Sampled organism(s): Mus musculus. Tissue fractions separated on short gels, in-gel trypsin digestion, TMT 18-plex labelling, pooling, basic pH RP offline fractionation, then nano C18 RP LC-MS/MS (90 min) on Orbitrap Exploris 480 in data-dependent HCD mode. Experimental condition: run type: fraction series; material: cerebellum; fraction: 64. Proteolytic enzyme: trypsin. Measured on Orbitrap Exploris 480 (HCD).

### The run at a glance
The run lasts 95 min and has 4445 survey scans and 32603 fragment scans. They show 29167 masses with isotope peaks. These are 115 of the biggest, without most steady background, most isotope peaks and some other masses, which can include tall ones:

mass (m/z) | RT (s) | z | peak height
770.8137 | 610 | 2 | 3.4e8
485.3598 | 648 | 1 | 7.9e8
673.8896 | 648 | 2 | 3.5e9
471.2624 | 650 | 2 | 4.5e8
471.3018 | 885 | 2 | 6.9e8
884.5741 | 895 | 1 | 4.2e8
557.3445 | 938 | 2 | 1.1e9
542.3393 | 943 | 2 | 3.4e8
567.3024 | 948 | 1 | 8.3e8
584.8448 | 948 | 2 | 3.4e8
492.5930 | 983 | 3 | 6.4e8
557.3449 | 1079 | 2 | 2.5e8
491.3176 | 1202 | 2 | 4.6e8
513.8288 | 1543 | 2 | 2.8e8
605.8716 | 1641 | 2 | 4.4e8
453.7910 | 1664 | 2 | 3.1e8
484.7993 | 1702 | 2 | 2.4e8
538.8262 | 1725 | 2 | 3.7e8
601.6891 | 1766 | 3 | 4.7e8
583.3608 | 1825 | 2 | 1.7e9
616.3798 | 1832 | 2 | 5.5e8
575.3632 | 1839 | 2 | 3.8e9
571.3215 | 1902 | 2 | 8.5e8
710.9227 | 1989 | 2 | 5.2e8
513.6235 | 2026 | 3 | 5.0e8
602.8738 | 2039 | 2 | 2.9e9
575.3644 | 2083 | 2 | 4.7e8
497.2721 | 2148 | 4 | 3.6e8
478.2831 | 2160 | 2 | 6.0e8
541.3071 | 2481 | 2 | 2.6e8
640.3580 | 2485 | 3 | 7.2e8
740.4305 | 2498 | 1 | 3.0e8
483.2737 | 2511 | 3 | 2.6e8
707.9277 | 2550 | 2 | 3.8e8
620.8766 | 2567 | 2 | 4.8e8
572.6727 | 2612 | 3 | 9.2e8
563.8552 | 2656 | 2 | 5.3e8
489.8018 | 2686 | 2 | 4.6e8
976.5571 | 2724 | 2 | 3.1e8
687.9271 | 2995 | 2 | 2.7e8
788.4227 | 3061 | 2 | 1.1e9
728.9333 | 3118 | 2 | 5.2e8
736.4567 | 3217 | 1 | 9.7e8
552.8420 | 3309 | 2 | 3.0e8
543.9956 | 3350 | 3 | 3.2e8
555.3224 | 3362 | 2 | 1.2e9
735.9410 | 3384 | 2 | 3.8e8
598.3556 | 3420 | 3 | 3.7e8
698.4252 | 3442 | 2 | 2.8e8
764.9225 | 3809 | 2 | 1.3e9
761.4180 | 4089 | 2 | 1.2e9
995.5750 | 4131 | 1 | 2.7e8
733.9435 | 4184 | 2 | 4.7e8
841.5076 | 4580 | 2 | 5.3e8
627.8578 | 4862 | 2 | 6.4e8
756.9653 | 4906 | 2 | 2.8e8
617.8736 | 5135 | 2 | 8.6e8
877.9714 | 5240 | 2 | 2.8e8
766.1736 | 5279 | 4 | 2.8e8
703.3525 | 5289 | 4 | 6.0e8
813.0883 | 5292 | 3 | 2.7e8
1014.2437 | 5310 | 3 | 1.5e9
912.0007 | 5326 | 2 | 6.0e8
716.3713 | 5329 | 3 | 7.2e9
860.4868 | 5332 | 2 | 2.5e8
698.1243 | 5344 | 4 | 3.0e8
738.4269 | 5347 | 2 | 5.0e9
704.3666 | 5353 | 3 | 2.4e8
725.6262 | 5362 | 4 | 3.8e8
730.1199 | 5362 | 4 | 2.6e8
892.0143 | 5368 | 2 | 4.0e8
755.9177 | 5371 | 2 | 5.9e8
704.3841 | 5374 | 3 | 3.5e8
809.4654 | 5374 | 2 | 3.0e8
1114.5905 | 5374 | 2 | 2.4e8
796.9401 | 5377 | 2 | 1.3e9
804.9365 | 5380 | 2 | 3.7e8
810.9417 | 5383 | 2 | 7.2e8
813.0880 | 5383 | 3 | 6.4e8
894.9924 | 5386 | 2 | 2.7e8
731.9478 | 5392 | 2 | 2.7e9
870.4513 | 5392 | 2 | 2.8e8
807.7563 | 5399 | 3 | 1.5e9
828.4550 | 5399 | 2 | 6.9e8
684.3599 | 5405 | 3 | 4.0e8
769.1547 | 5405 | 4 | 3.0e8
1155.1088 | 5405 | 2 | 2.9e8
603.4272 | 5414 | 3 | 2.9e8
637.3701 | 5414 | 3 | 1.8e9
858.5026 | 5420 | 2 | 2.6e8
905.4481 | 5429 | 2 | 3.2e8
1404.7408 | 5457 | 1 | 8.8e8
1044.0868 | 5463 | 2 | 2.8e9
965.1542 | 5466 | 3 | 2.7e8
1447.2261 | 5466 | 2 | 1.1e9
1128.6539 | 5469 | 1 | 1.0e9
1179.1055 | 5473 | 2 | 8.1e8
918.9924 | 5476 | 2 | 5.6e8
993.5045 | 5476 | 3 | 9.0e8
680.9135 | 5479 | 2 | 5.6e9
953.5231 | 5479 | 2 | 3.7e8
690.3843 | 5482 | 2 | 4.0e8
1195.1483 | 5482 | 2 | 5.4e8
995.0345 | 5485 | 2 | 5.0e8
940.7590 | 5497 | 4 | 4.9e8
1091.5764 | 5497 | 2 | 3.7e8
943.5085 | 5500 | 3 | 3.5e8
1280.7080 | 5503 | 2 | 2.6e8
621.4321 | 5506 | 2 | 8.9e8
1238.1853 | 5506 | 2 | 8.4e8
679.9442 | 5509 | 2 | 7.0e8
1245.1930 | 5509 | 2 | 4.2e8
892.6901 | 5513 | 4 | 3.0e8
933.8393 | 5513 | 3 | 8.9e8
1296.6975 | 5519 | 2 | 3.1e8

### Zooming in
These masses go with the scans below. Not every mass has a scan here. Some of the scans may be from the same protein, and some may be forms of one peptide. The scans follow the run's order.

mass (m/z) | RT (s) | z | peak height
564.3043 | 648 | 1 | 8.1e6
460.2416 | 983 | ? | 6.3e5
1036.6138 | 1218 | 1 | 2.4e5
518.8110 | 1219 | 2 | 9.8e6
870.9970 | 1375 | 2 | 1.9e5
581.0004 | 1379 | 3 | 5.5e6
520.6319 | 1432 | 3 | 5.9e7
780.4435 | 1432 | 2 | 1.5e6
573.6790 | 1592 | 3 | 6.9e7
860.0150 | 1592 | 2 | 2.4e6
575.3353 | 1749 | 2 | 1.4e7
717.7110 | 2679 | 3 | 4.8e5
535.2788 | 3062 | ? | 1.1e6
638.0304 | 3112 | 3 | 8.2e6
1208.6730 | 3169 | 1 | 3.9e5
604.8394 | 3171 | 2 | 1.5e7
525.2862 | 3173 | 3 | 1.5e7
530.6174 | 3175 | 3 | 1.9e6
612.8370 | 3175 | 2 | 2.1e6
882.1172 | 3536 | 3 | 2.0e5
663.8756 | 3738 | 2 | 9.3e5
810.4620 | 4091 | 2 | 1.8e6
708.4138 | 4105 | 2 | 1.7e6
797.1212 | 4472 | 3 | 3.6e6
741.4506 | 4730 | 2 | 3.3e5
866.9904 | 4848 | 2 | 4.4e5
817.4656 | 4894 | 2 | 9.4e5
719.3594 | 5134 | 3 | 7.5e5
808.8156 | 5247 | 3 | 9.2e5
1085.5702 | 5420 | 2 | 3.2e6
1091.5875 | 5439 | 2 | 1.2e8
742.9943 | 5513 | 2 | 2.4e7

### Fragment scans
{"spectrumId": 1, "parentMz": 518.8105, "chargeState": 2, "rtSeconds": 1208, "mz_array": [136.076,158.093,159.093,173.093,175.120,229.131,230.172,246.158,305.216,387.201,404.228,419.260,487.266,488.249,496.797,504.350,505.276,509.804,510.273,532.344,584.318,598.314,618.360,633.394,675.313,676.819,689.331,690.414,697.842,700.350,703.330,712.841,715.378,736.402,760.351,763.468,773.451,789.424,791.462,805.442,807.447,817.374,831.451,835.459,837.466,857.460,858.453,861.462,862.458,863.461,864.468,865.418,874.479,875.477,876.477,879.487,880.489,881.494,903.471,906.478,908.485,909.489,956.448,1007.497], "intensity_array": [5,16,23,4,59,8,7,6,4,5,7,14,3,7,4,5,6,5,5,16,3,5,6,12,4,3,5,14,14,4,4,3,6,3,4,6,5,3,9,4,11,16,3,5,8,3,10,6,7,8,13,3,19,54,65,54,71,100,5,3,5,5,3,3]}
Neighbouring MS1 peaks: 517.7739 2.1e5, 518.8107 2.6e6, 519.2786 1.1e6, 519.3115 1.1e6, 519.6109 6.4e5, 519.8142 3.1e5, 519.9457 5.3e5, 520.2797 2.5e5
Leading candidate: [TMTpro]-NLTGTAR
How sure: almost certain, 99%
Source protein: Casein kinase I isoform delta (Csnk1d, Q9DC28) (or a close relative)
Assigned peaks: 175.120 [y1], 246.158 [y2], 404.228 [y4], 505.276 [y5], 618.360 [y6], 419.260 [b1], 532.344 [b2], 633.394 [b3], 690.414 [b4], 791.462 [b5], 158.093 [y1-NH3], 229.131 [y2-NH3], 387.201 [y4-NH3], 487.266 [y5-H2O], 488.249 [y5-NH3], 773.451 [b5-H2O], 504.350 [a2], 763.468 [a5], 509.804 [parent-H2O++], 305.216 [cleaved tag]

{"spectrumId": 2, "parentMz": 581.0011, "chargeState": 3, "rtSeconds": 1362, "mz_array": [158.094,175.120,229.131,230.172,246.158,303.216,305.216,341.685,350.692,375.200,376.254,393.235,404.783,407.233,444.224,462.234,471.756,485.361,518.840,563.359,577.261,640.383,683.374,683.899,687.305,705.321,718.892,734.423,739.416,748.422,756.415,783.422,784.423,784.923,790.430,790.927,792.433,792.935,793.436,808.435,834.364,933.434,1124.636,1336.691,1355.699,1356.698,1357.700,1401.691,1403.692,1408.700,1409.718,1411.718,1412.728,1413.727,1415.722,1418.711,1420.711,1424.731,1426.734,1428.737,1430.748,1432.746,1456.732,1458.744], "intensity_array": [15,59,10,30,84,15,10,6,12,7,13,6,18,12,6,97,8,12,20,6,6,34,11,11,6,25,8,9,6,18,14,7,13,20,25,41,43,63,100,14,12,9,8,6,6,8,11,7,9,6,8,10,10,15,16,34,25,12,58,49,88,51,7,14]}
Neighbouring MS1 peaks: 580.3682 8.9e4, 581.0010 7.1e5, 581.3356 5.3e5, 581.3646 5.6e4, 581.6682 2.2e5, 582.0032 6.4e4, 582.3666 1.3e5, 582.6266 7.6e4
Leading candidate: [TMTpro]-AK[TMTpro]VEQDSEAR
How sure: almost certain, 99%
Source protein: Serine beta-lactamase-like protein LACTB, mitochondrial (Lactb, Q9EP89)
Assigned peaks: 175.120 [y1], 246.158 [y2], 375.200 [y3], 462.234 [y4], 577.261 [y5], 705.321 [y6], 834.364 [y7], 933.434 [y8], 683.374 [y9++], 376.254 [b1], 404.783 [b2++], 518.840 [b4++], 640.383 [b6++], 683.899 [b7++], 748.422 [b8++], 158.094 [y1-NH3], 229.131 [y2-NH3], 444.224 [y4-H2O], 687.305 [y6-H2O], 739.416 [b8-H2O++], 305.216 [cleaved tag]

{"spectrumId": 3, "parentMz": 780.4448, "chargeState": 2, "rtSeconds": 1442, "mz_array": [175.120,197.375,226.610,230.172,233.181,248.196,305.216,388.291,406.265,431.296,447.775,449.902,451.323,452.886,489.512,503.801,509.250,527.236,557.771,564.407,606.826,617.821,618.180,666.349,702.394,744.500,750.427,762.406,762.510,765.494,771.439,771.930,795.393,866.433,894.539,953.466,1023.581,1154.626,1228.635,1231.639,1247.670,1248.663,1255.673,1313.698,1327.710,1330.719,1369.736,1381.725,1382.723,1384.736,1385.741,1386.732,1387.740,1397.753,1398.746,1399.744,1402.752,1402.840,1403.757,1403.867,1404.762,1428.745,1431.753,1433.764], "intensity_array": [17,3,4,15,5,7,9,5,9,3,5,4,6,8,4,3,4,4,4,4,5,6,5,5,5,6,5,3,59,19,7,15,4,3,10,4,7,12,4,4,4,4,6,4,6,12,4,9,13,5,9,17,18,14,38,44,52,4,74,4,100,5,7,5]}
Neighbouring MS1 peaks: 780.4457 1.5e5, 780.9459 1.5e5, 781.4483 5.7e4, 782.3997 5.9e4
Leading candidate: [TMTpro]-TMEEASK[TMTpro]R
How sure: almost certain, 99%
Source protein: Glycylpeptide N-tetradecanoyltransferase 1 (Nmt1, O70310)
Assigned peaks: 175.120 [y1], 765.494 [y4], 894.539 [y5], 447.775 [y5++], 1023.581 [y6], 1154.626 [y7], 406.265 [b1], 666.349 [b3], 795.393 [b4], 866.433 [b5], 953.466 [b6], 771.439 [parent-H2O++], 771.930 [parent-NH3++], 305.216 [cleaved tag]

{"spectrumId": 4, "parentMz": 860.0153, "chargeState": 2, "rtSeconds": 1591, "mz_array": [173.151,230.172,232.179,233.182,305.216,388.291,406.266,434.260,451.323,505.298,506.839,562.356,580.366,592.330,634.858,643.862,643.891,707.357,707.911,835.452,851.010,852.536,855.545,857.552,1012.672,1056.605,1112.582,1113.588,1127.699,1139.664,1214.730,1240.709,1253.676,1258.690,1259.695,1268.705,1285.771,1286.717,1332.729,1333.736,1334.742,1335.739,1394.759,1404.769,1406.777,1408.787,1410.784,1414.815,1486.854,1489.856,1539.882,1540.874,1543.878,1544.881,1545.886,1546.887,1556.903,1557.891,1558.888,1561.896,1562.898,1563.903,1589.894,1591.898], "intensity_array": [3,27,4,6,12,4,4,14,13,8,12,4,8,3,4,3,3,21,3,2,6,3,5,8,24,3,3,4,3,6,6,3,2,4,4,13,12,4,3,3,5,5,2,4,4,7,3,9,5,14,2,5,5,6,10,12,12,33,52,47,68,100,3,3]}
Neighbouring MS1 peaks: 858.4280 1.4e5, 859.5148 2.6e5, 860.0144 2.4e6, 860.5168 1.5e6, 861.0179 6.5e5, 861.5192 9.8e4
Leading candidate: [TMTpro]-EASDK[TMTpro]EK[TMTpro]
How sure: almost certain, 99%
Source protein: Phosphatidylinositol 5-phosphate 4-kinase type-2 alpha (Pip4k2a, O70172) (or a close relative)
Assigned peaks: 451.323 [y1], 580.366 [y2], 1012.672 [y3], 1127.699 [y4], 1214.730 [y5], 1285.771 [y6], 434.260 [b1], 505.298 [b2], 592.330 [b3], 707.357 [b4], 1139.664 [b5], 1268.705 [b6], 634.858 [b6++], 562.356 [y2-H2O], 406.266 [a1], 1240.709 [a6], 851.010 [parent-H2O++], 305.216 [cleaved tag]

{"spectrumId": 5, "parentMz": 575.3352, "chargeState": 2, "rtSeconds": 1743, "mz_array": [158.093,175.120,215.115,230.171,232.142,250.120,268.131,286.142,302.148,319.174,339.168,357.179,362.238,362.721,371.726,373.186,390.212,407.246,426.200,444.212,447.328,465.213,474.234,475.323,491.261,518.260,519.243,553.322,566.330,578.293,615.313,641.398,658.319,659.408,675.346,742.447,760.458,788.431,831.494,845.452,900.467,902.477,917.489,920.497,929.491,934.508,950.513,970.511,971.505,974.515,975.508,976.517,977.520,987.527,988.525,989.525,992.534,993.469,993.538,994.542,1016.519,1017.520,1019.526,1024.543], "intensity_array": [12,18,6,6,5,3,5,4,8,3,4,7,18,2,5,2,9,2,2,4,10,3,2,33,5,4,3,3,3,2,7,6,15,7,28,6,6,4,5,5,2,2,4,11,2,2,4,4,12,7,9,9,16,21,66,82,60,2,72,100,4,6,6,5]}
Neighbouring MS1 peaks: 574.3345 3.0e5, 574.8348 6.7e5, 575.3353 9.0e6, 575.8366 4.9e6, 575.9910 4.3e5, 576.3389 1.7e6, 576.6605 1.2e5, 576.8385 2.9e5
Leading candidate: [TMTpro]-GLPSTASGR
How sure: almost certain, 99%
Source protein: Casein kinase I isoform delta (Csnk1d, Q9DC28)
Assigned peaks: 175.120 [y1], 232.142 [y2], 319.174 [y3], 390.212 [y4], 491.261 [y5], 578.293 [y6], 675.346 [y7], 788.431 [y8], 362.238 [b1], 475.323 [b2], 659.408 [b4], 760.458 [b5], 831.494 [b6], 158.093 [y1-NH3], 215.115 [y2-NH3], 302.148 [y3-NH3], 373.186 [y4-NH3], 474.234 [y5-NH3], 658.319 [y7-NH3], 641.398 [b4-H2O], 742.447 [b5-H2O], 447.328 [a2], 566.330 [parent-H2O++], 268.131 [int. PST-H2O], 286.142 [int. PST], 357.179 [int. PSTA], 444.212 [int. PSTAS]

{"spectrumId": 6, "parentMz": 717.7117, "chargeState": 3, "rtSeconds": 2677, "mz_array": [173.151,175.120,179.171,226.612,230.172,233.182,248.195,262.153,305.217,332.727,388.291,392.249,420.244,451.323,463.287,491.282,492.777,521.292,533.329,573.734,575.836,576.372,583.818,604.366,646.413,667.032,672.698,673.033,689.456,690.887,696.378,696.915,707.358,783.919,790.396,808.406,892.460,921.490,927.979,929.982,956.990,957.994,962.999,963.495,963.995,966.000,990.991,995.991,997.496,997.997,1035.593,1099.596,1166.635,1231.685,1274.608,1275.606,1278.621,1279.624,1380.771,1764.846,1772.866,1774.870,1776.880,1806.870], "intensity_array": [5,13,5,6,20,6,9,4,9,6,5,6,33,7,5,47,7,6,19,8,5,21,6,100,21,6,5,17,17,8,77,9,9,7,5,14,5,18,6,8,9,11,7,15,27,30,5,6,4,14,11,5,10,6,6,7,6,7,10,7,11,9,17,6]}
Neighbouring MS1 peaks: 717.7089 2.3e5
Leading candidate: [TMTpro]-SEGETIMSSNM[Oxidation]GK[TMTpro]R
How sure: highly likely, 85%
Source protein: Coatomer subunit delta (Arcn1, Q5XJY5)
Assigned peaks: 175.120 [y1], 332.727 [y3++], 1099.596 [y7], 392.249 [b1], 521.292 [b2], 707.358 [b4], 808.406 [b5], 921.490 [b6], 1035.593 [y7-CH4SO], 1166.635 [y8-CH4SO], 1380.771 [y10-CH4SO], 790.396 [b5-H2O], 696.378 [parent-CH4SO+++], 305.217 [cleaved tag]

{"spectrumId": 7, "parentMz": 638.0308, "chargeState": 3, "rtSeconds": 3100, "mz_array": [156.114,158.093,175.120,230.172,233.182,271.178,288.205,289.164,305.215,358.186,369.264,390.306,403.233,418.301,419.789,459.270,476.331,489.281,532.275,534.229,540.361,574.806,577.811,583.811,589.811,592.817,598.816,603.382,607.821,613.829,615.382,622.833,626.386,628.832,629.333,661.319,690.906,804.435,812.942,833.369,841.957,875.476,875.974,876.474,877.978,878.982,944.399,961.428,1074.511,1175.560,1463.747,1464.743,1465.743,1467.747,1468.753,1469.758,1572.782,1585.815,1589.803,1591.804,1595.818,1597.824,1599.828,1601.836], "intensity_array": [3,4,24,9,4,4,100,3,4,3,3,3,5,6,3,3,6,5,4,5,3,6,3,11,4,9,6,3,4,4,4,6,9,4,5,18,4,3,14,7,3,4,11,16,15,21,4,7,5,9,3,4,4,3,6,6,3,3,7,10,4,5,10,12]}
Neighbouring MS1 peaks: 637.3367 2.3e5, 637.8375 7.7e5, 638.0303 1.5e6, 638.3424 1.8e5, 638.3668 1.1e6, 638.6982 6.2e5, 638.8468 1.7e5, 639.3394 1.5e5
Leading candidate: [TMTpro]-K[TMTpro]TIQGDEEDLR
How sure: almost certain, 99%
Source protein: Alpha-soluble NSF attachment protein (Napa, Q9DB05)
Assigned peaks: 175.120 [y1], 288.205 [y2], 403.233 [y3], 532.275 [y4], 661.319 [y5], 833.369 [y7], 961.428 [y8], 1074.511 [y9], 1175.560 [y10], 369.264 [b1++], 419.789 [b2++], 476.331 [b3++], 540.361 [b4++], 626.386 [b6++], 690.906 [b7++], 812.942 [b9++], 158.093 [y1-NH3], 271.178 [y2-NH3], 944.399 [y8-NH3], 804.435 [b9-NH3++], 305.215 [cleaved tag]

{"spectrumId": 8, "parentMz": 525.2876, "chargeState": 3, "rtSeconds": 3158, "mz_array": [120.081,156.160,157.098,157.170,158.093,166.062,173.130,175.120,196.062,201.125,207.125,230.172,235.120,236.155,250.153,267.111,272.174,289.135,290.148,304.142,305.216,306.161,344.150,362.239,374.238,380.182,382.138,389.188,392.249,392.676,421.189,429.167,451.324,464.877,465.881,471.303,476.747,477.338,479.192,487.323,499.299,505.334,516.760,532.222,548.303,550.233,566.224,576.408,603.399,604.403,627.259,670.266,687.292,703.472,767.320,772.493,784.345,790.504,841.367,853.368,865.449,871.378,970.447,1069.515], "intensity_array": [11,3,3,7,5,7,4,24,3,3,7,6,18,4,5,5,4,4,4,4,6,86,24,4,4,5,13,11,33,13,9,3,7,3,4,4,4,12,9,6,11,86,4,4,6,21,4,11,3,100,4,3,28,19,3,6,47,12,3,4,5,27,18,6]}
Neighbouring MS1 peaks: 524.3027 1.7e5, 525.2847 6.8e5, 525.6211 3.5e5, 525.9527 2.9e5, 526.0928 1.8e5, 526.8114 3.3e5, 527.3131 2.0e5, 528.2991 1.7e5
Leading candidate: [TMTpro]-SLVVSPHEDMR
How sure: almost certain, 99%
Source protein: Serine/threonine-protein kinase mTOR (Mtor, Q9JLN9)
Assigned peaks: 175.120 [y1], 306.161 [y2], 421.189 [y3], 550.233 [y4], 687.292 [y5], 344.150 [y5++], 784.345 [y6], 392.676 [y6++], 871.378 [y7], 970.447 [y8], 1069.515 [y9], 392.249 [b1], 505.334 [b2], 604.403 [b3], 703.472 [b4], 790.504 [b5], 158.093 [y1-NH3], 289.135 [y2-NH3], 532.222 [y4-H2O], 670.266 [y5-NH3], 767.320 [y6-NH3], 853.368 [y7-H2O], 487.323 [b2-H2O], 772.493 [b5-H2O], 477.338 [a2], 576.408 [a3], 207.125 [int. PH-CO], 235.120 [int. PH], 267.111 [int. HE], 382.138 [int. HED], 479.192 [int. PHED], 305.216 [cleaved tag]

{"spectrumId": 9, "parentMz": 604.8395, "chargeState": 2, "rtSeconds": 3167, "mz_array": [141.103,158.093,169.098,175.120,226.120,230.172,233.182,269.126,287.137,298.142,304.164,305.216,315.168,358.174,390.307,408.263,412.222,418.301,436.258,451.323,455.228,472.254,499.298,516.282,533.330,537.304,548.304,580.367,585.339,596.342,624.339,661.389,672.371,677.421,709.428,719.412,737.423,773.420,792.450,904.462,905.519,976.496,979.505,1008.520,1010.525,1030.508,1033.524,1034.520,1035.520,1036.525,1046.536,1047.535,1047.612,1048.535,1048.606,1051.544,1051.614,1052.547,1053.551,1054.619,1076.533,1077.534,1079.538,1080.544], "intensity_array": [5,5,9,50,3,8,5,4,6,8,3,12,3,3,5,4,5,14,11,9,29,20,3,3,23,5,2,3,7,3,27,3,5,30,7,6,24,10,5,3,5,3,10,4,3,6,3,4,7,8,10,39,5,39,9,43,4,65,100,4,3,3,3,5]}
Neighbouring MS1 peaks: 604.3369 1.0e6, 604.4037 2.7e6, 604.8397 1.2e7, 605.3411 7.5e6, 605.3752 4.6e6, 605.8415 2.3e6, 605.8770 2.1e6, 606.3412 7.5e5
Leading candidate: [TMTpro]-MTSLPAER
How sure: almost certain, 99%
Source protein: Glycylpeptide N-tetradecanoyltransferase 1 (Nmt1, O70310)
Assigned peaks: 175.120 [y1], 304.164 [y2], 472.254 [y4], 585.339 [y5], 672.371 [y6], 773.420 [y7], 436.258 [b1], 537.304 [b2], 624.339 [b3], 737.423 [b4], 905.519 [b6], 158.093 [y1-NH3], 287.137 [y2-NH3], 358.174 [y3-NH3], 455.228 [y4-NH3], 719.412 [b4-H2O], 408.263 [a1], 596.342 [a3], 709.428 [a4], 298.142 [int. PAE], 305.216 [cleaved tag]

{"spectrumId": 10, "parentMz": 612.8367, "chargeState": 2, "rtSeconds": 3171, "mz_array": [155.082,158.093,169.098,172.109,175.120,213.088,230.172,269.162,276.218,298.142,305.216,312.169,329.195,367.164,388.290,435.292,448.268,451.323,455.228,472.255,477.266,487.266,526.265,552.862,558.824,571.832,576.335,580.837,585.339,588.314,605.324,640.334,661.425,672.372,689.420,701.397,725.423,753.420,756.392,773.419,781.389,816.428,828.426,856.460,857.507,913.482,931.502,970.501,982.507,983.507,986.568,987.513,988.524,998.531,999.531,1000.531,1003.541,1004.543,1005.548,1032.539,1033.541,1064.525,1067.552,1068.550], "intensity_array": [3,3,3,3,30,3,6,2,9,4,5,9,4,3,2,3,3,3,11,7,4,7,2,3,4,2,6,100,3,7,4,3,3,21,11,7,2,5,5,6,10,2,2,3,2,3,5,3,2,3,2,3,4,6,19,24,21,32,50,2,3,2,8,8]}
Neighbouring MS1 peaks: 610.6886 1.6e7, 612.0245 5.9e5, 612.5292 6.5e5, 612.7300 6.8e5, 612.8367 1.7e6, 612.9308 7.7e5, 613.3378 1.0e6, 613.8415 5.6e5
Compared with scan 9, this peptide measures about 15.99 Da heavier. The peaks in common include that scan's y1, y4, y5, y6 and y7. Shifted by that mass: scan 9's b3 to 640.334, b4 to 753.420.
Leading candidate: [TMTpro]-M[Oxidation]TSLPAER
How sure: almost certain, 99%
Source protein: Glycylpeptide N-tetradecanoyltransferase 1 (Nmt1, O70310)
Assigned peaks: 175.120 [y1], 472.255 [y4], 585.339 [y5], 672.372 [y6], 773.419 [y7], 640.334 [b3], 753.420 [b4], 158.093 [y1-NH3], 455.228 [y4-NH3], 756.392 [y7-NH3], 576.335 [b3-CH4SO], 689.420 [b4-CH4SO], 857.507 [b6-CH4SO], 1032.539 [b7-H2O], 725.423 [a4], 580.837 [parent-CH4SO++], 305.216 [cleaved tag], 1033.541 [b7-H2O isotope]

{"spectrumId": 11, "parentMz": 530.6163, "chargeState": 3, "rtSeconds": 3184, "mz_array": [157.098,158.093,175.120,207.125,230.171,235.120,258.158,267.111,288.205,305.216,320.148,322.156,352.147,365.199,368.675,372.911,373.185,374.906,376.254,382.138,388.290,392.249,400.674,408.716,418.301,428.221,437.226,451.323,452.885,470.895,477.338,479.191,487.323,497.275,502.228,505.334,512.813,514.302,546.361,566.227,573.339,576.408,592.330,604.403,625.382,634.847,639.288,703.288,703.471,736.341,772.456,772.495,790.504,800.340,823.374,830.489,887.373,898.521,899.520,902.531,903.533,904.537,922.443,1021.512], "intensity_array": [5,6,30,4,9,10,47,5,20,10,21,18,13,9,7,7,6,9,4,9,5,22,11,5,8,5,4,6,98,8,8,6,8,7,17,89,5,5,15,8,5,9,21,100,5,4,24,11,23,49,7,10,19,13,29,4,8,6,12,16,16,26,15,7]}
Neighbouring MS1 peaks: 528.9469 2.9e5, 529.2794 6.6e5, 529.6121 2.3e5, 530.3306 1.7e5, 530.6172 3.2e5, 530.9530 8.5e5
Compared with scan 8, this peptide measures about 15.99 Da heavier. Shared peaks include that scan's b1, b2, b3, b4, b5 and y1. Moved by the same mass, divided by the ion's charge: scan 8's y2 to 322.156, y4 to 566.227, y5 to 703.288, y5++ to 352.147, y6 to 800.340.
Leading candidate: [TMTpro]-SLVVSPHEDM[Oxidation]R
How sure: almost certain, 99%
Source protein: Serine/threonine-protein kinase mTOR (Mtor, Q9JLN9)
Assigned peaks: 175.120 [y1], 322.156 [y2], 566.227 [y4], 703.288 [y5], 352.147 [y5++], 800.340 [y6], 400.674 [y6++], 887.373 [y7], 392.249 [b1], 505.334 [b2], 604.403 [b3], 703.471 [b4], 790.504 [b5], 512.813 [b7++], 634.847 [b9++], 158.093 [y1-NH3], 258.158 [y2-CH4SO], 373.185 [y3-CH4SO], 502.228 [y4-CH4SO], 639.288 [y5-CH4SO], 320.148 [y5-CH4SO++], 736.341 [y6-CH4SO], 368.675 [y6-CH4SO++], 823.374 [y7-CH4SO], 922.443 [y8-CH4SO], 1021.512 [y9-CH4SO], 487.323 [b2-H2O], 772.495 [b5-H2O], 477.338 [a2], 576.408 [a3], 207.125 [int. PH-CO], 235.120 [int. PH], 267.111 [int. HE], 382.138 [int. HED], 479.191 [int. PHED], 305.216 [cleaved tag]

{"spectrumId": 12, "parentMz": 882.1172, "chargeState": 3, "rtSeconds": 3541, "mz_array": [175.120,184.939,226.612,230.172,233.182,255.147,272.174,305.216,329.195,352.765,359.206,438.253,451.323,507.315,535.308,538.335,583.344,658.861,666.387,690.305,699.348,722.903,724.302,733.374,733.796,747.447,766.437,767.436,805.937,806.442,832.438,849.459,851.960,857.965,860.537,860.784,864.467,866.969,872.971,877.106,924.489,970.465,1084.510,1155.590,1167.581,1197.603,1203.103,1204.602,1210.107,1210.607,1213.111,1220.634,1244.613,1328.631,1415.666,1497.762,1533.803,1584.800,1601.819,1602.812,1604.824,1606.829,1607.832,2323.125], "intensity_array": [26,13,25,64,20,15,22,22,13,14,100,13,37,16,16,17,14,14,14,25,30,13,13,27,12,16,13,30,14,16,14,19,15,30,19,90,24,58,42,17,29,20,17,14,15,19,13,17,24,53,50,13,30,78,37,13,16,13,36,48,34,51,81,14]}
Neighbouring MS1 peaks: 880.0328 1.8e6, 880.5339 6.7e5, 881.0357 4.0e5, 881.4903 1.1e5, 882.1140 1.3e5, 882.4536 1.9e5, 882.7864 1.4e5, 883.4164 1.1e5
Leading candidate: [TMTpro]-TEM[Oxidation]DK[TMTpro]SPFNSPSPQDSPR
How sure: almost certain, 99%
Source protein: Nuclear factor 1 C-type (Nfic, P70255)
Assigned peaks: 175.120 [y1], 272.174 [y2], 359.206 [y3], 699.348 [y6], 970.465 [y9], 1084.510 [y10], 1328.631 [y12], 1415.666 [y13], 924.489 [y14++], 535.308 [b2], 658.861 [b6++], 255.147 [y2-NH3], 733.374 [b4-CH4SO], 507.315 [a2], 860.784 [parent-CH4SO+++], 305.216 [cleaved tag]

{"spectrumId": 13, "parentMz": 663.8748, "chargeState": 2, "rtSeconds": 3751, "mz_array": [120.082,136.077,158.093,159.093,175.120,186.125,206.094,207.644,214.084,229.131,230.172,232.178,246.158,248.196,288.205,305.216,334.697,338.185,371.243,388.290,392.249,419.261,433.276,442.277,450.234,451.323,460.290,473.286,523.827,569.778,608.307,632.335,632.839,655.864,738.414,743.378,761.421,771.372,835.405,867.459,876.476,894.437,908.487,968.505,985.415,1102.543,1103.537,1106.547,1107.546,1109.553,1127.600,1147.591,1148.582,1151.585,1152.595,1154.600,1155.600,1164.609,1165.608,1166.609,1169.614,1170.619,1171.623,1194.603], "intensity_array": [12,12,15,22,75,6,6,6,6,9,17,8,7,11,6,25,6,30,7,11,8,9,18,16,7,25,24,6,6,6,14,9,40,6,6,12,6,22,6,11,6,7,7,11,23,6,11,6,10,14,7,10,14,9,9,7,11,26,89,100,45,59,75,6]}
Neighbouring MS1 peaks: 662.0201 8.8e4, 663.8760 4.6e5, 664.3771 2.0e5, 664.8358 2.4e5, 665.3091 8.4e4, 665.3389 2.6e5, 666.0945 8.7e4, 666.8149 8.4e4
Leading candidate: [TMTpro]-NFTAETIAR
How sure: almost certain, 99%
Source protein: Sorting nexin-21 (Snx21, Q3UR97)
Assigned peaks: 175.120 [y1], 246.158 [y2], 460.290 [y4], 761.421 [y7], 908.487 [y8], 419.261 [b1], 738.414 [b4], 867.459 [b5], 968.505 [b6], 158.093 [y1-NH3], 229.131 [y2-NH3], 442.277 [y4-H2O], 120.082 [imm F], 305.216 [cleaved tag]

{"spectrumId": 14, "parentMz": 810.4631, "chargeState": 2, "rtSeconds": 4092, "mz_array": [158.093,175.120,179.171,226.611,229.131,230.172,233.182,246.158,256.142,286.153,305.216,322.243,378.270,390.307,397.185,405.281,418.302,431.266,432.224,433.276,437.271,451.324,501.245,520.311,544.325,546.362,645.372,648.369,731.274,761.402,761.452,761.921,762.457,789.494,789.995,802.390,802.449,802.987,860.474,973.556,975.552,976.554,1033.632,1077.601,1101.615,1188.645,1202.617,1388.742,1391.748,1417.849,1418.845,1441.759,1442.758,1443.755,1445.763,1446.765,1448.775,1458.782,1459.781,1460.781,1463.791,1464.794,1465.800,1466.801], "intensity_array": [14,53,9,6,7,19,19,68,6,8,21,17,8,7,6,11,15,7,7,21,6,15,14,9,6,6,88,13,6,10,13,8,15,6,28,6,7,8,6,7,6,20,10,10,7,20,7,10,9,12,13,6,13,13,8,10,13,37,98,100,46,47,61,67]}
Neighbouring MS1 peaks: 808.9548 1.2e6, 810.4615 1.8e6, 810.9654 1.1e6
Leading candidate: [TMTpro]-QSQLVDTLQQR
How sure: almost certain, 99%
Source protein: Uveal autoantigen with coiled-coil domains and ankyrin repeats (Uaca, Q8CGB3)
Assigned peaks: 175.120 [y1], 544.325 [y4], 645.372 [y5], 433.276 [b1], 520.311 [b2], 648.369 [b3], 761.452 [b4], 975.552 [b6], 158.093 [y1-NH3], 286.153 [y2-NH3], 405.281 [a1], 305.216 [cleaved tag]

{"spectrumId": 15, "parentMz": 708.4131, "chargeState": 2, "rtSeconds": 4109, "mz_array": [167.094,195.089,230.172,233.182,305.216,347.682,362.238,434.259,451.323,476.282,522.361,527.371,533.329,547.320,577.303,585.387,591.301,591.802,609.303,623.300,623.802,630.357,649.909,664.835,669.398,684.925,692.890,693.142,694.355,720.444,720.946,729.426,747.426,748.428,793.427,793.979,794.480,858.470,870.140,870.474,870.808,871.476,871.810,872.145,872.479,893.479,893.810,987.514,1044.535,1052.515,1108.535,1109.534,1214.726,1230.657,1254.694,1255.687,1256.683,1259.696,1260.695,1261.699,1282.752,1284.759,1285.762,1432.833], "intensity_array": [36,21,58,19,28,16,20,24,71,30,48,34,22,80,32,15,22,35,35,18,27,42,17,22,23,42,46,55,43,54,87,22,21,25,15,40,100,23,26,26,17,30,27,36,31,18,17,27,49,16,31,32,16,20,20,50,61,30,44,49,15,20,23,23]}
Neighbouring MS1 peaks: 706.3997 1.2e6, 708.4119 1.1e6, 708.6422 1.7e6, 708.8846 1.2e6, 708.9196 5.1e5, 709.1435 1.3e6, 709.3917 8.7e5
Leading candidate: [TMTpro]-EVVDMSK[TMTpro]
How sure: more likely than not, 80%
Alternative assignments: [TMTpro]-ELEAM[Oxidation]AK[TMTpro], less likely, 10%
Source protein: Uveal autoantigen with coiled-coil domains and ankyrin repeats (Uaca, Q8CGB3), if the peptide is right
Assigned peaks (first sequence): 451.323 [y1], 669.398 [y3], 434.259 [b1], 533.329 [b2], 747.426 [b4], 305.216 [cleaved tag]

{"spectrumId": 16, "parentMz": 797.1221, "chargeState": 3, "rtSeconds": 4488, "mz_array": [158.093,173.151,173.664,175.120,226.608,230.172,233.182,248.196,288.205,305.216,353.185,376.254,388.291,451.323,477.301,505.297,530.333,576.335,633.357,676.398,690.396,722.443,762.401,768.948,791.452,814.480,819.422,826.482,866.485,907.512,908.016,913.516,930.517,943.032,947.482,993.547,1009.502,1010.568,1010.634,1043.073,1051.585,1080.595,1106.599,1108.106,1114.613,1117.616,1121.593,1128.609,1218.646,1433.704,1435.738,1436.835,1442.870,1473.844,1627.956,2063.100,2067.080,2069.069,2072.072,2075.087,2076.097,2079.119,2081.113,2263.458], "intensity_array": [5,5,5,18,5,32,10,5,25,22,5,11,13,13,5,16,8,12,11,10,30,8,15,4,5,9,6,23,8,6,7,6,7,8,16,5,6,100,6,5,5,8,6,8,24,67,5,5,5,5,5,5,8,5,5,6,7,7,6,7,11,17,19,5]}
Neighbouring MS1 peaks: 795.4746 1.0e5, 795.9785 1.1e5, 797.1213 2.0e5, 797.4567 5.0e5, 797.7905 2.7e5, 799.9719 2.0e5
Leading candidate: [TMTpro]-AEAGEGQK[TMTpro]PSPAQLELR
How sure: almost certain, 99%
Source protein: Pyridoxal kinase (Pdxk, Q8K183)
Assigned peaks: 175.120 [y1], 288.205 [y2], 530.333 [y4], 826.482 [y7], 913.516 [y8], 1010.568 [y9], 1442.870 [y10], 1627.956 [y12], 814.480 [y12++], 907.512 [y14++], 943.032 [y15++], 376.254 [b1], 505.297 [b2], 576.335 [b3], 633.357 [b4], 762.401 [b5], 819.422 [b6], 947.482 [b7], 690.396 [b8++], 866.485 [b12++], 930.517 [b13++], 1051.585 [b15++], 158.093 [y1-NH3], 993.547 [y9-NH3], 1043.073 [b15-NH3++], 477.301 [a2], 791.452 [parent-NH3+++], 353.185 [int. PSPA], 305.216 [cleaved tag], 908.016 [y14++ isotope]

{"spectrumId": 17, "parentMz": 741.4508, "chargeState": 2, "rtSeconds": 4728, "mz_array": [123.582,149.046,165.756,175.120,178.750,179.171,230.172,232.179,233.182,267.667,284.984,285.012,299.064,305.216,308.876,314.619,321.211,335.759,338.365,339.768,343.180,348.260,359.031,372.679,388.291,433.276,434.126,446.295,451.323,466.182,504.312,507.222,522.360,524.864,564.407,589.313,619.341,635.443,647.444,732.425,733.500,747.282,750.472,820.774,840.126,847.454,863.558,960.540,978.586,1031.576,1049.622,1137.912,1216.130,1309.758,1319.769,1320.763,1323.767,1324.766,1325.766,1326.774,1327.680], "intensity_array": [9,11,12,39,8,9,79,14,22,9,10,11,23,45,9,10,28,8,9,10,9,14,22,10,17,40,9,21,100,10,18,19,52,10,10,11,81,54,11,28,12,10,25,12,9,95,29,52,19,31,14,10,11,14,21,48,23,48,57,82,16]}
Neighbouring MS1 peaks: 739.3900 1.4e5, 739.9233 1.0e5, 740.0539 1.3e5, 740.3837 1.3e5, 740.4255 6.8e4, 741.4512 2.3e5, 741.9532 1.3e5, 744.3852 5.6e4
Leading candidate: [TMTpro]-QADLDLAK[TMTpro]
How sure: almost certain, 99%
Source protein: Sterol regulatory element-binding protein 2 (Srebf2, Q3U1N2)
Assigned peaks: 451.323 [y1], 522.360 [y2], 635.443 [y3], 750.472 [y4], 863.558 [y5], 978.586 [y6], 1049.622 [y7], 433.276 [b1], 504.312 [b2], 619.341 [b3], 732.425 [b4], 847.454 [b5], 960.540 [b6], 1031.576 [b7], 305.216 [cleaved tag]

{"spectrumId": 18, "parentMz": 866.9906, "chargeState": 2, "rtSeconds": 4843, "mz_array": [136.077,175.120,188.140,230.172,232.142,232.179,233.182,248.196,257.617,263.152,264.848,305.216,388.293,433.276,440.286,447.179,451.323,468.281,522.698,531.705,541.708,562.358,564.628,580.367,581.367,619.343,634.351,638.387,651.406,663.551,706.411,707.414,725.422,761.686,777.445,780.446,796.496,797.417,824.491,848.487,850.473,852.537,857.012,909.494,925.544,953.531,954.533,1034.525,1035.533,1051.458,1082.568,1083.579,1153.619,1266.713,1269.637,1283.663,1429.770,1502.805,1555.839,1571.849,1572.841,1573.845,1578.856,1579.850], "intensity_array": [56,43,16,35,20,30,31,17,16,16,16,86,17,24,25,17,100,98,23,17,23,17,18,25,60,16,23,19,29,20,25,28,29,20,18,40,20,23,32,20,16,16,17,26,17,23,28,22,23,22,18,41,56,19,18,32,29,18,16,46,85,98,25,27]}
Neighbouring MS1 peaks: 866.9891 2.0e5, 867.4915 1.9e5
Leading candidate: [TMTpro]-YIGSVEEAEK[TMTpro]
How sure: almost certain, 99%
Source protein: Pre-mRNA-processing factor 17 (Cdc40, Q9DC48)
Assigned peaks: 451.323 [y1], 580.367 [y2], 651.406 [y3], 780.446 [y4], 909.494 [y5], 468.281 [b1], 581.367 [b2], 638.387 [b3], 725.422 [b4], 824.491 [b5], 953.531 [b6], 1082.568 [b7], 1153.619 [b8], 562.358 [y2-H2O], 707.414 [b4-H2O], 440.286 [a1], 796.496 [a5], 925.544 [a6], 136.077 [imm Y], 305.216 [cleaved tag], 954.533 [b6 isotope]

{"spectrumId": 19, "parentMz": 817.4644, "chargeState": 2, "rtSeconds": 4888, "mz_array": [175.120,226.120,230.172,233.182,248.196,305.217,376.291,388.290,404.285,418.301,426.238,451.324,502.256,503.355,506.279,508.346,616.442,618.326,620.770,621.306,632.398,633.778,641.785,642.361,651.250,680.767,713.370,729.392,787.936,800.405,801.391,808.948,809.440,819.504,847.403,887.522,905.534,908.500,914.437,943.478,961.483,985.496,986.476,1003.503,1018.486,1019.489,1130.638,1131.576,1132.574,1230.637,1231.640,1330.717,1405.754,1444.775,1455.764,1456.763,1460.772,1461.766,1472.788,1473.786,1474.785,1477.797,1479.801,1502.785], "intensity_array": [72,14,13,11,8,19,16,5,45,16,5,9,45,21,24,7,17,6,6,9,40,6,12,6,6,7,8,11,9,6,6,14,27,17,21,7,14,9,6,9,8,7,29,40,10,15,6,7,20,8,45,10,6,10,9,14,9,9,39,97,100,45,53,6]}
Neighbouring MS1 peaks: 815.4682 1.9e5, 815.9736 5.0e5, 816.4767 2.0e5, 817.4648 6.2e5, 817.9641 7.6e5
Leading candidate: [TMTpro]-VVLSDSPQLSER
How sure: almost certain, 99%
Source protein: HAUS augmin-like complex, subunit 6 (Haus6, Q6NV99)
Assigned peaks: 175.120 [y1], 729.392 [y6], 1018.486 [y9], 1131.576 [y10], 1230.637 [y11], 404.285 [b1], 503.355 [b2], 616.442 [b3], 905.534 [b6], 1130.638 [b8], 914.437 [y8-NH3], 887.522 [b6-H2O], 376.291 [a1], 808.948 [parent-NH3++], 426.238 [int. SPQL], 305.217 [cleaved tag]

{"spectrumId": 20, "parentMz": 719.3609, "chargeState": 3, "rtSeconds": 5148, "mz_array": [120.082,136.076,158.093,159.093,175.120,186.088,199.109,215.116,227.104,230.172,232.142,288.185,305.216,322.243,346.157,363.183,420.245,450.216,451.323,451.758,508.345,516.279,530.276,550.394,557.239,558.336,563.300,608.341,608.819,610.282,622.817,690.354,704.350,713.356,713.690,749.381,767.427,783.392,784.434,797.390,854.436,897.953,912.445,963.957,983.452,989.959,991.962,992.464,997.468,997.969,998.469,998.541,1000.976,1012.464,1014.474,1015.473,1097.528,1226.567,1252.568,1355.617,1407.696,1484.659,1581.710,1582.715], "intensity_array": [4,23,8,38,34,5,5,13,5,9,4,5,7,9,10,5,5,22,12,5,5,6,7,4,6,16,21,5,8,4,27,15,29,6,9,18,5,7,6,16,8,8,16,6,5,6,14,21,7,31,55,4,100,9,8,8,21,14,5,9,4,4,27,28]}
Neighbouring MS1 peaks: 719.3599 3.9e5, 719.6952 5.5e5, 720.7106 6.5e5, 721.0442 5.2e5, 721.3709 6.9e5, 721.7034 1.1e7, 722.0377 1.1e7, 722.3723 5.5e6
Leading candidate: [TMTpro]-NRPEEEGQYWLSMGR
How sure: almost certain, 99%
Source protein: GATOR1 complex protein DEPDC5 (Depdc5, P61460)
Assigned peaks: 175.120 [y1], 232.142 [y2], 363.183 [y3], 450.216 [y4], 563.300 [y5], 749.381 [y6], 912.445 [y7], 1097.528 [y9], 1226.567 [y10], 1355.617 [y11], 1484.659 [y12], 1581.710 [y13], 288.185 [b2++], 530.276 [b6++], 622.817 [b8++], 1407.696 [b9], 704.350 [b9++], 797.390 [b10++], 158.093 [y1-NH3], 215.116 [y2-NH3], 346.157 [y3-NH3], 558.336 [b2-NH3], 784.434 [b4-NH3], 713.356 [parent-H2O+++], 713.690 [parent-NH3+++], 186.088 [int. GQ], 199.109 [int. PE-CO], 227.104 [int. PE], 136.076 [imm Y], 159.093 [imm W], 305.216 [cleaved tag], 1582.715 [y13 isotope]

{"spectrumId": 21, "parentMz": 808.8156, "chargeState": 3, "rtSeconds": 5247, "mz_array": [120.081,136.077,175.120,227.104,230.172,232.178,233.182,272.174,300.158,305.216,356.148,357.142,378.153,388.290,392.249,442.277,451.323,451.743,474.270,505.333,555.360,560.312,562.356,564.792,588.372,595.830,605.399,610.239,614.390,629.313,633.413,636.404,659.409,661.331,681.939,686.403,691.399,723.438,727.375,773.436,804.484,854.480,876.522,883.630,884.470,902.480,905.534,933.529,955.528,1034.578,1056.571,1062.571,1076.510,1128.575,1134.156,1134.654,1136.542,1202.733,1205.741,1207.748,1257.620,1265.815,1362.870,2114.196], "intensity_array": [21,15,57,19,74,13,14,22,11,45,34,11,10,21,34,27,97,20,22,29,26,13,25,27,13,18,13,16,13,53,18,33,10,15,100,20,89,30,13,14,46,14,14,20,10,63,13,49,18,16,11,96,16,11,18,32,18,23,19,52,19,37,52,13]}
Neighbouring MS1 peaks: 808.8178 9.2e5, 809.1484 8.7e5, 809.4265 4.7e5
Leading candidate: [TMTpro]-SIGEIEEPPGEVK[TMTpro]K[TMTpro]
How sure: almost certain, 99%
Source protein: Isoform 2 of Beta/gamma crystallin domain-containing protein 3 (Crybg3, Q80W49-2) (or a close relative)
Assigned peaks: 451.323 [y1], 883.630 [y2], 1265.815 [y6], 633.413 [y6++], 1362.870 [y7], 681.939 [y7++], 392.249 [b1], 505.333 [b2], 562.356 [b3], 691.399 [b4], 804.484 [b5], 933.529 [b6], 1062.571 [b7], 905.534 [a6], 1034.578 [a7], 300.158 [int. IGE], 356.148 [int. EEP], 305.216 [cleaved tag]
Looks chimeric with: [TMTpro]-HIMSEPEEITTMSGQK[TMTpro], 3+, precursor 809.43. Ions: 555.360 [b2], 636.404 [y3], 686.403 [b3], 723.438 [y4], 773.436 [b4], 854.480 [y5], 902.480 [b5], 955.528 [y6], 1056.571 [y7], 1128.575 [b7], 1257.620 [b8]

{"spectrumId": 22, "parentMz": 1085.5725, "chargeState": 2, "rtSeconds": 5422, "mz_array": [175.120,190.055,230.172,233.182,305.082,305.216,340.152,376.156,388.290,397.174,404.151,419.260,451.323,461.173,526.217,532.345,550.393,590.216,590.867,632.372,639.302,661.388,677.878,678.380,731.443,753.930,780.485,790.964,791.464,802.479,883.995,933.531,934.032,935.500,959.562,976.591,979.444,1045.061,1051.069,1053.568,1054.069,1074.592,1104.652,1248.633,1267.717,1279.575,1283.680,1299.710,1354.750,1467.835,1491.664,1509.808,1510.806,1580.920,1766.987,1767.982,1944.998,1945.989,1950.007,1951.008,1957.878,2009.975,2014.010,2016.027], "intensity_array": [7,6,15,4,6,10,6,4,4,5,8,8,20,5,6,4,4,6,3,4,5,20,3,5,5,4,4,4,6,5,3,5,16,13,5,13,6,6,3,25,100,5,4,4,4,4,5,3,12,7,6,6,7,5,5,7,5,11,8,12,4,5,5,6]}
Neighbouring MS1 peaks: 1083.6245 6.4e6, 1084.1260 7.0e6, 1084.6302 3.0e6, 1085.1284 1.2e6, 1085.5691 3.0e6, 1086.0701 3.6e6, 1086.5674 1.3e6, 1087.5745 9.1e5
Leading candidate: [Acetyl]-M[Oxidation]DVGELLSYQPNRGTK[TMTpro]
How sure: almost certain, 99%
Source protein: Beta-catenin-like protein 1 (Ctnnbl1, Q9CWL8)
Assigned peaks: 451.323 [y1], 976.591 [y6], 1104.652 [y7], 1267.717 [y8], 1354.750 [y9], 677.878 [y9++], 1467.835 [y10], 1580.920 [y11], 790.964 [y11++], 1766.987 [y13], 883.995 [y13++], 933.531 [y14++], 190.055 [b1], 305.082 [b2], 404.151 [b3], 461.173 [b4], 590.216 [b5], 959.562 [y6-NH3], 340.152 [b3-CH4SO], 397.174 [b4-CH4SO], 526.217 [b5-CH4SO], 639.302 [b6-CH4SO], 376.156 [a3], 1053.568 [parent-CH4SO++], 305.216 [cleaved tag], 678.380 [y9++ isotope], 791.464 [y11++ isotope], 1767.982 [y13 isotope]

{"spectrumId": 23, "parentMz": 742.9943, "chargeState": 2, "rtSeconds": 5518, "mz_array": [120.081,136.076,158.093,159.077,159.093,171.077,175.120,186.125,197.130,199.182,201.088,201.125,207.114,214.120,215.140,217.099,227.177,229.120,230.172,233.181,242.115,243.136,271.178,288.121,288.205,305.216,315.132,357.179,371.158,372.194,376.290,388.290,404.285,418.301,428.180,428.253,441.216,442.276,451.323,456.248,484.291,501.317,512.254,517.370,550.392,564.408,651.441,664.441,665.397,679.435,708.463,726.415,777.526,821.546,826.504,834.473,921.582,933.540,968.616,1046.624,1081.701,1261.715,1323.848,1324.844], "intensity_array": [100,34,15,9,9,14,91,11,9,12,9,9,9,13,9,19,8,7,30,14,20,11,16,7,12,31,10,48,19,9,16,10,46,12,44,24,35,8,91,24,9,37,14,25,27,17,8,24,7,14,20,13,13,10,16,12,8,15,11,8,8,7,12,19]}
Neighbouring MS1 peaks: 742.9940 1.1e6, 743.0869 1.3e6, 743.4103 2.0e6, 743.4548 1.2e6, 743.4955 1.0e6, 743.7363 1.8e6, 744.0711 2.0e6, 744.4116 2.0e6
Leading candidate: [TMTpro]-VLFLGSLK[TMTpro]
How sure: almost certain, 99%
Source protein: Coronin-2A (Coro2a, Q8C0P5)
Assigned peaks: 451.323 [y1], 564.408 [y2], 651.441 [y3], 708.463 [y4], 821.546 [y5], 968.616 [y6], 1081.701 [y7], 404.285 [b1], 517.370 [b2], 664.441 [b3], 777.526 [b4], 921.582 [b6], 376.290 [a1], 120.081 [imm F], 305.216 [cleaved tag]

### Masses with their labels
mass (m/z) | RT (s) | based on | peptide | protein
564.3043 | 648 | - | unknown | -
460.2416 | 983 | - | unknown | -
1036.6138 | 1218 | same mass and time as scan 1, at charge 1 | [TMTpro]-NLTGTAR | Csnk1d (or a close relative)
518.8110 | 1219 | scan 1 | [TMTpro]-NLTGTAR | Csnk1d (or a close relative)
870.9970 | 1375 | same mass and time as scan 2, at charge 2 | [TMTpro]-AK[TMTpro]VEQDSEAR | Lactb
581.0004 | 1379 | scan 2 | [TMTpro]-AK[TMTpro]VEQDSEAR | Lactb
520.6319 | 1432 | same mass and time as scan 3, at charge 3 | [TMTpro]-TMEEASK[TMTpro]R | Nmt1
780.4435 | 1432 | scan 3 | [TMTpro]-TMEEASK[TMTpro]R | Nmt1
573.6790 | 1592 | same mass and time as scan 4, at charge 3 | [TMTpro]-EASDK[TMTpro]EK[TMTpro] | Pip4k2a (or a close relative)
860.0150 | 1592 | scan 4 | [TMTpro]-EASDK[TMTpro]EK[TMTpro] | Pip4k2a (or a close relative)
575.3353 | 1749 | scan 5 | [TMTpro]-GLPSTASGR | Csnk1d
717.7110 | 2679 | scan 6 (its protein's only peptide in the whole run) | [TMTpro]-SEGETIMSSNM[Oxidation]GK[TMTpro]R | Arcn1 (rests on one peptide)
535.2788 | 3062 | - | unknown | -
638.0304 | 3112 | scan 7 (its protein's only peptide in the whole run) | [TMTpro]-K[TMTpro]TIQGDEEDLR | Napa (rests on one peptide)
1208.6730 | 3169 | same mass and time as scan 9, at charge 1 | [TMTpro]-MTSLPAER | Nmt1
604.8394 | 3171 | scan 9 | [TMTpro]-MTSLPAER | Nmt1
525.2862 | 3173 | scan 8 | [TMTpro]-SLVVSPHEDMR | Mtor
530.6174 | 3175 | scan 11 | [TMTpro]-SLVVSPHEDM[Oxidation]R | Mtor
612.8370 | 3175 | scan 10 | [TMTpro]-M[Oxidation]TSLPAER | Nmt1
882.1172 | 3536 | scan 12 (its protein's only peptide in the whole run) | [TMTpro]-TEM[Oxidation]DK[TMTpro]SPFNSPSPQDSPR | Nfic (rests on one peptide)
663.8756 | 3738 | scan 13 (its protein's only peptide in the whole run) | [TMTpro]-NFTAETIAR | Snx21 (rests on one peptide)
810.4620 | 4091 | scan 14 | [TMTpro]-QSQLVDTLQQR | Uaca
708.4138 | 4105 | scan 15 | [TMTpro]-EVVDMSK[TMTpro] (uncertain) | Uaca, if the peptide is right
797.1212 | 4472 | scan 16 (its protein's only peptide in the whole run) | [TMTpro]-AEAGEGQK[TMTpro]PSPAQLELR | Pdxk (rests on one peptide)
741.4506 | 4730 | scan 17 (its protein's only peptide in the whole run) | [TMTpro]-QADLDLAK[TMTpro] | Srebf2 (rests on one peptide)
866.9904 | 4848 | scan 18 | [TMTpro]-YIGSVEEAEK[TMTpro] | Cdc40
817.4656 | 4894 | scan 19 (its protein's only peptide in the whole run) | [TMTpro]-VVLSDSPQLSER | Haus6 (rests on one peptide)
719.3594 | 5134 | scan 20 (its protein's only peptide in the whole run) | [TMTpro]-NRPEEEGQYWLSMGR | Depdc5 (rests on one peptide)
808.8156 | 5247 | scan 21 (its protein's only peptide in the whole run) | [TMTpro]-SIGEIEEPPGEVK[TMTpro]K[TMTpro] | Crybg3 (or a close relative) (rests on one peptide)
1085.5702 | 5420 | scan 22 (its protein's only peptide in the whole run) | [Acetyl]-M[Oxidation]DVGELLSYQPNRGTK[TMTpro] | Ctnnbl1 (rests on one peptide)
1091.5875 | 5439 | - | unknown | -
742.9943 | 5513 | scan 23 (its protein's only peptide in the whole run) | [TMTpro]-VLFLGSLK[TMTpro] | Coro2a (rests on one peptide)

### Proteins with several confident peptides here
- Scans 1 and 5: 2 peptides of Casein kinase I isoform delta (Csnk1d, Q9DC28). These scans cover residues 172-178 and 325-333 of its 415 residues. 1 of the peptides could also come from a close relative.
- Scans 3, 9 and 10: 2 peptides of Glycylpeptide N-tetradecanoyltransferase 1 (Nmt1, O70310). These scans cover residues 81-88 and 108-115 of its 496 residues.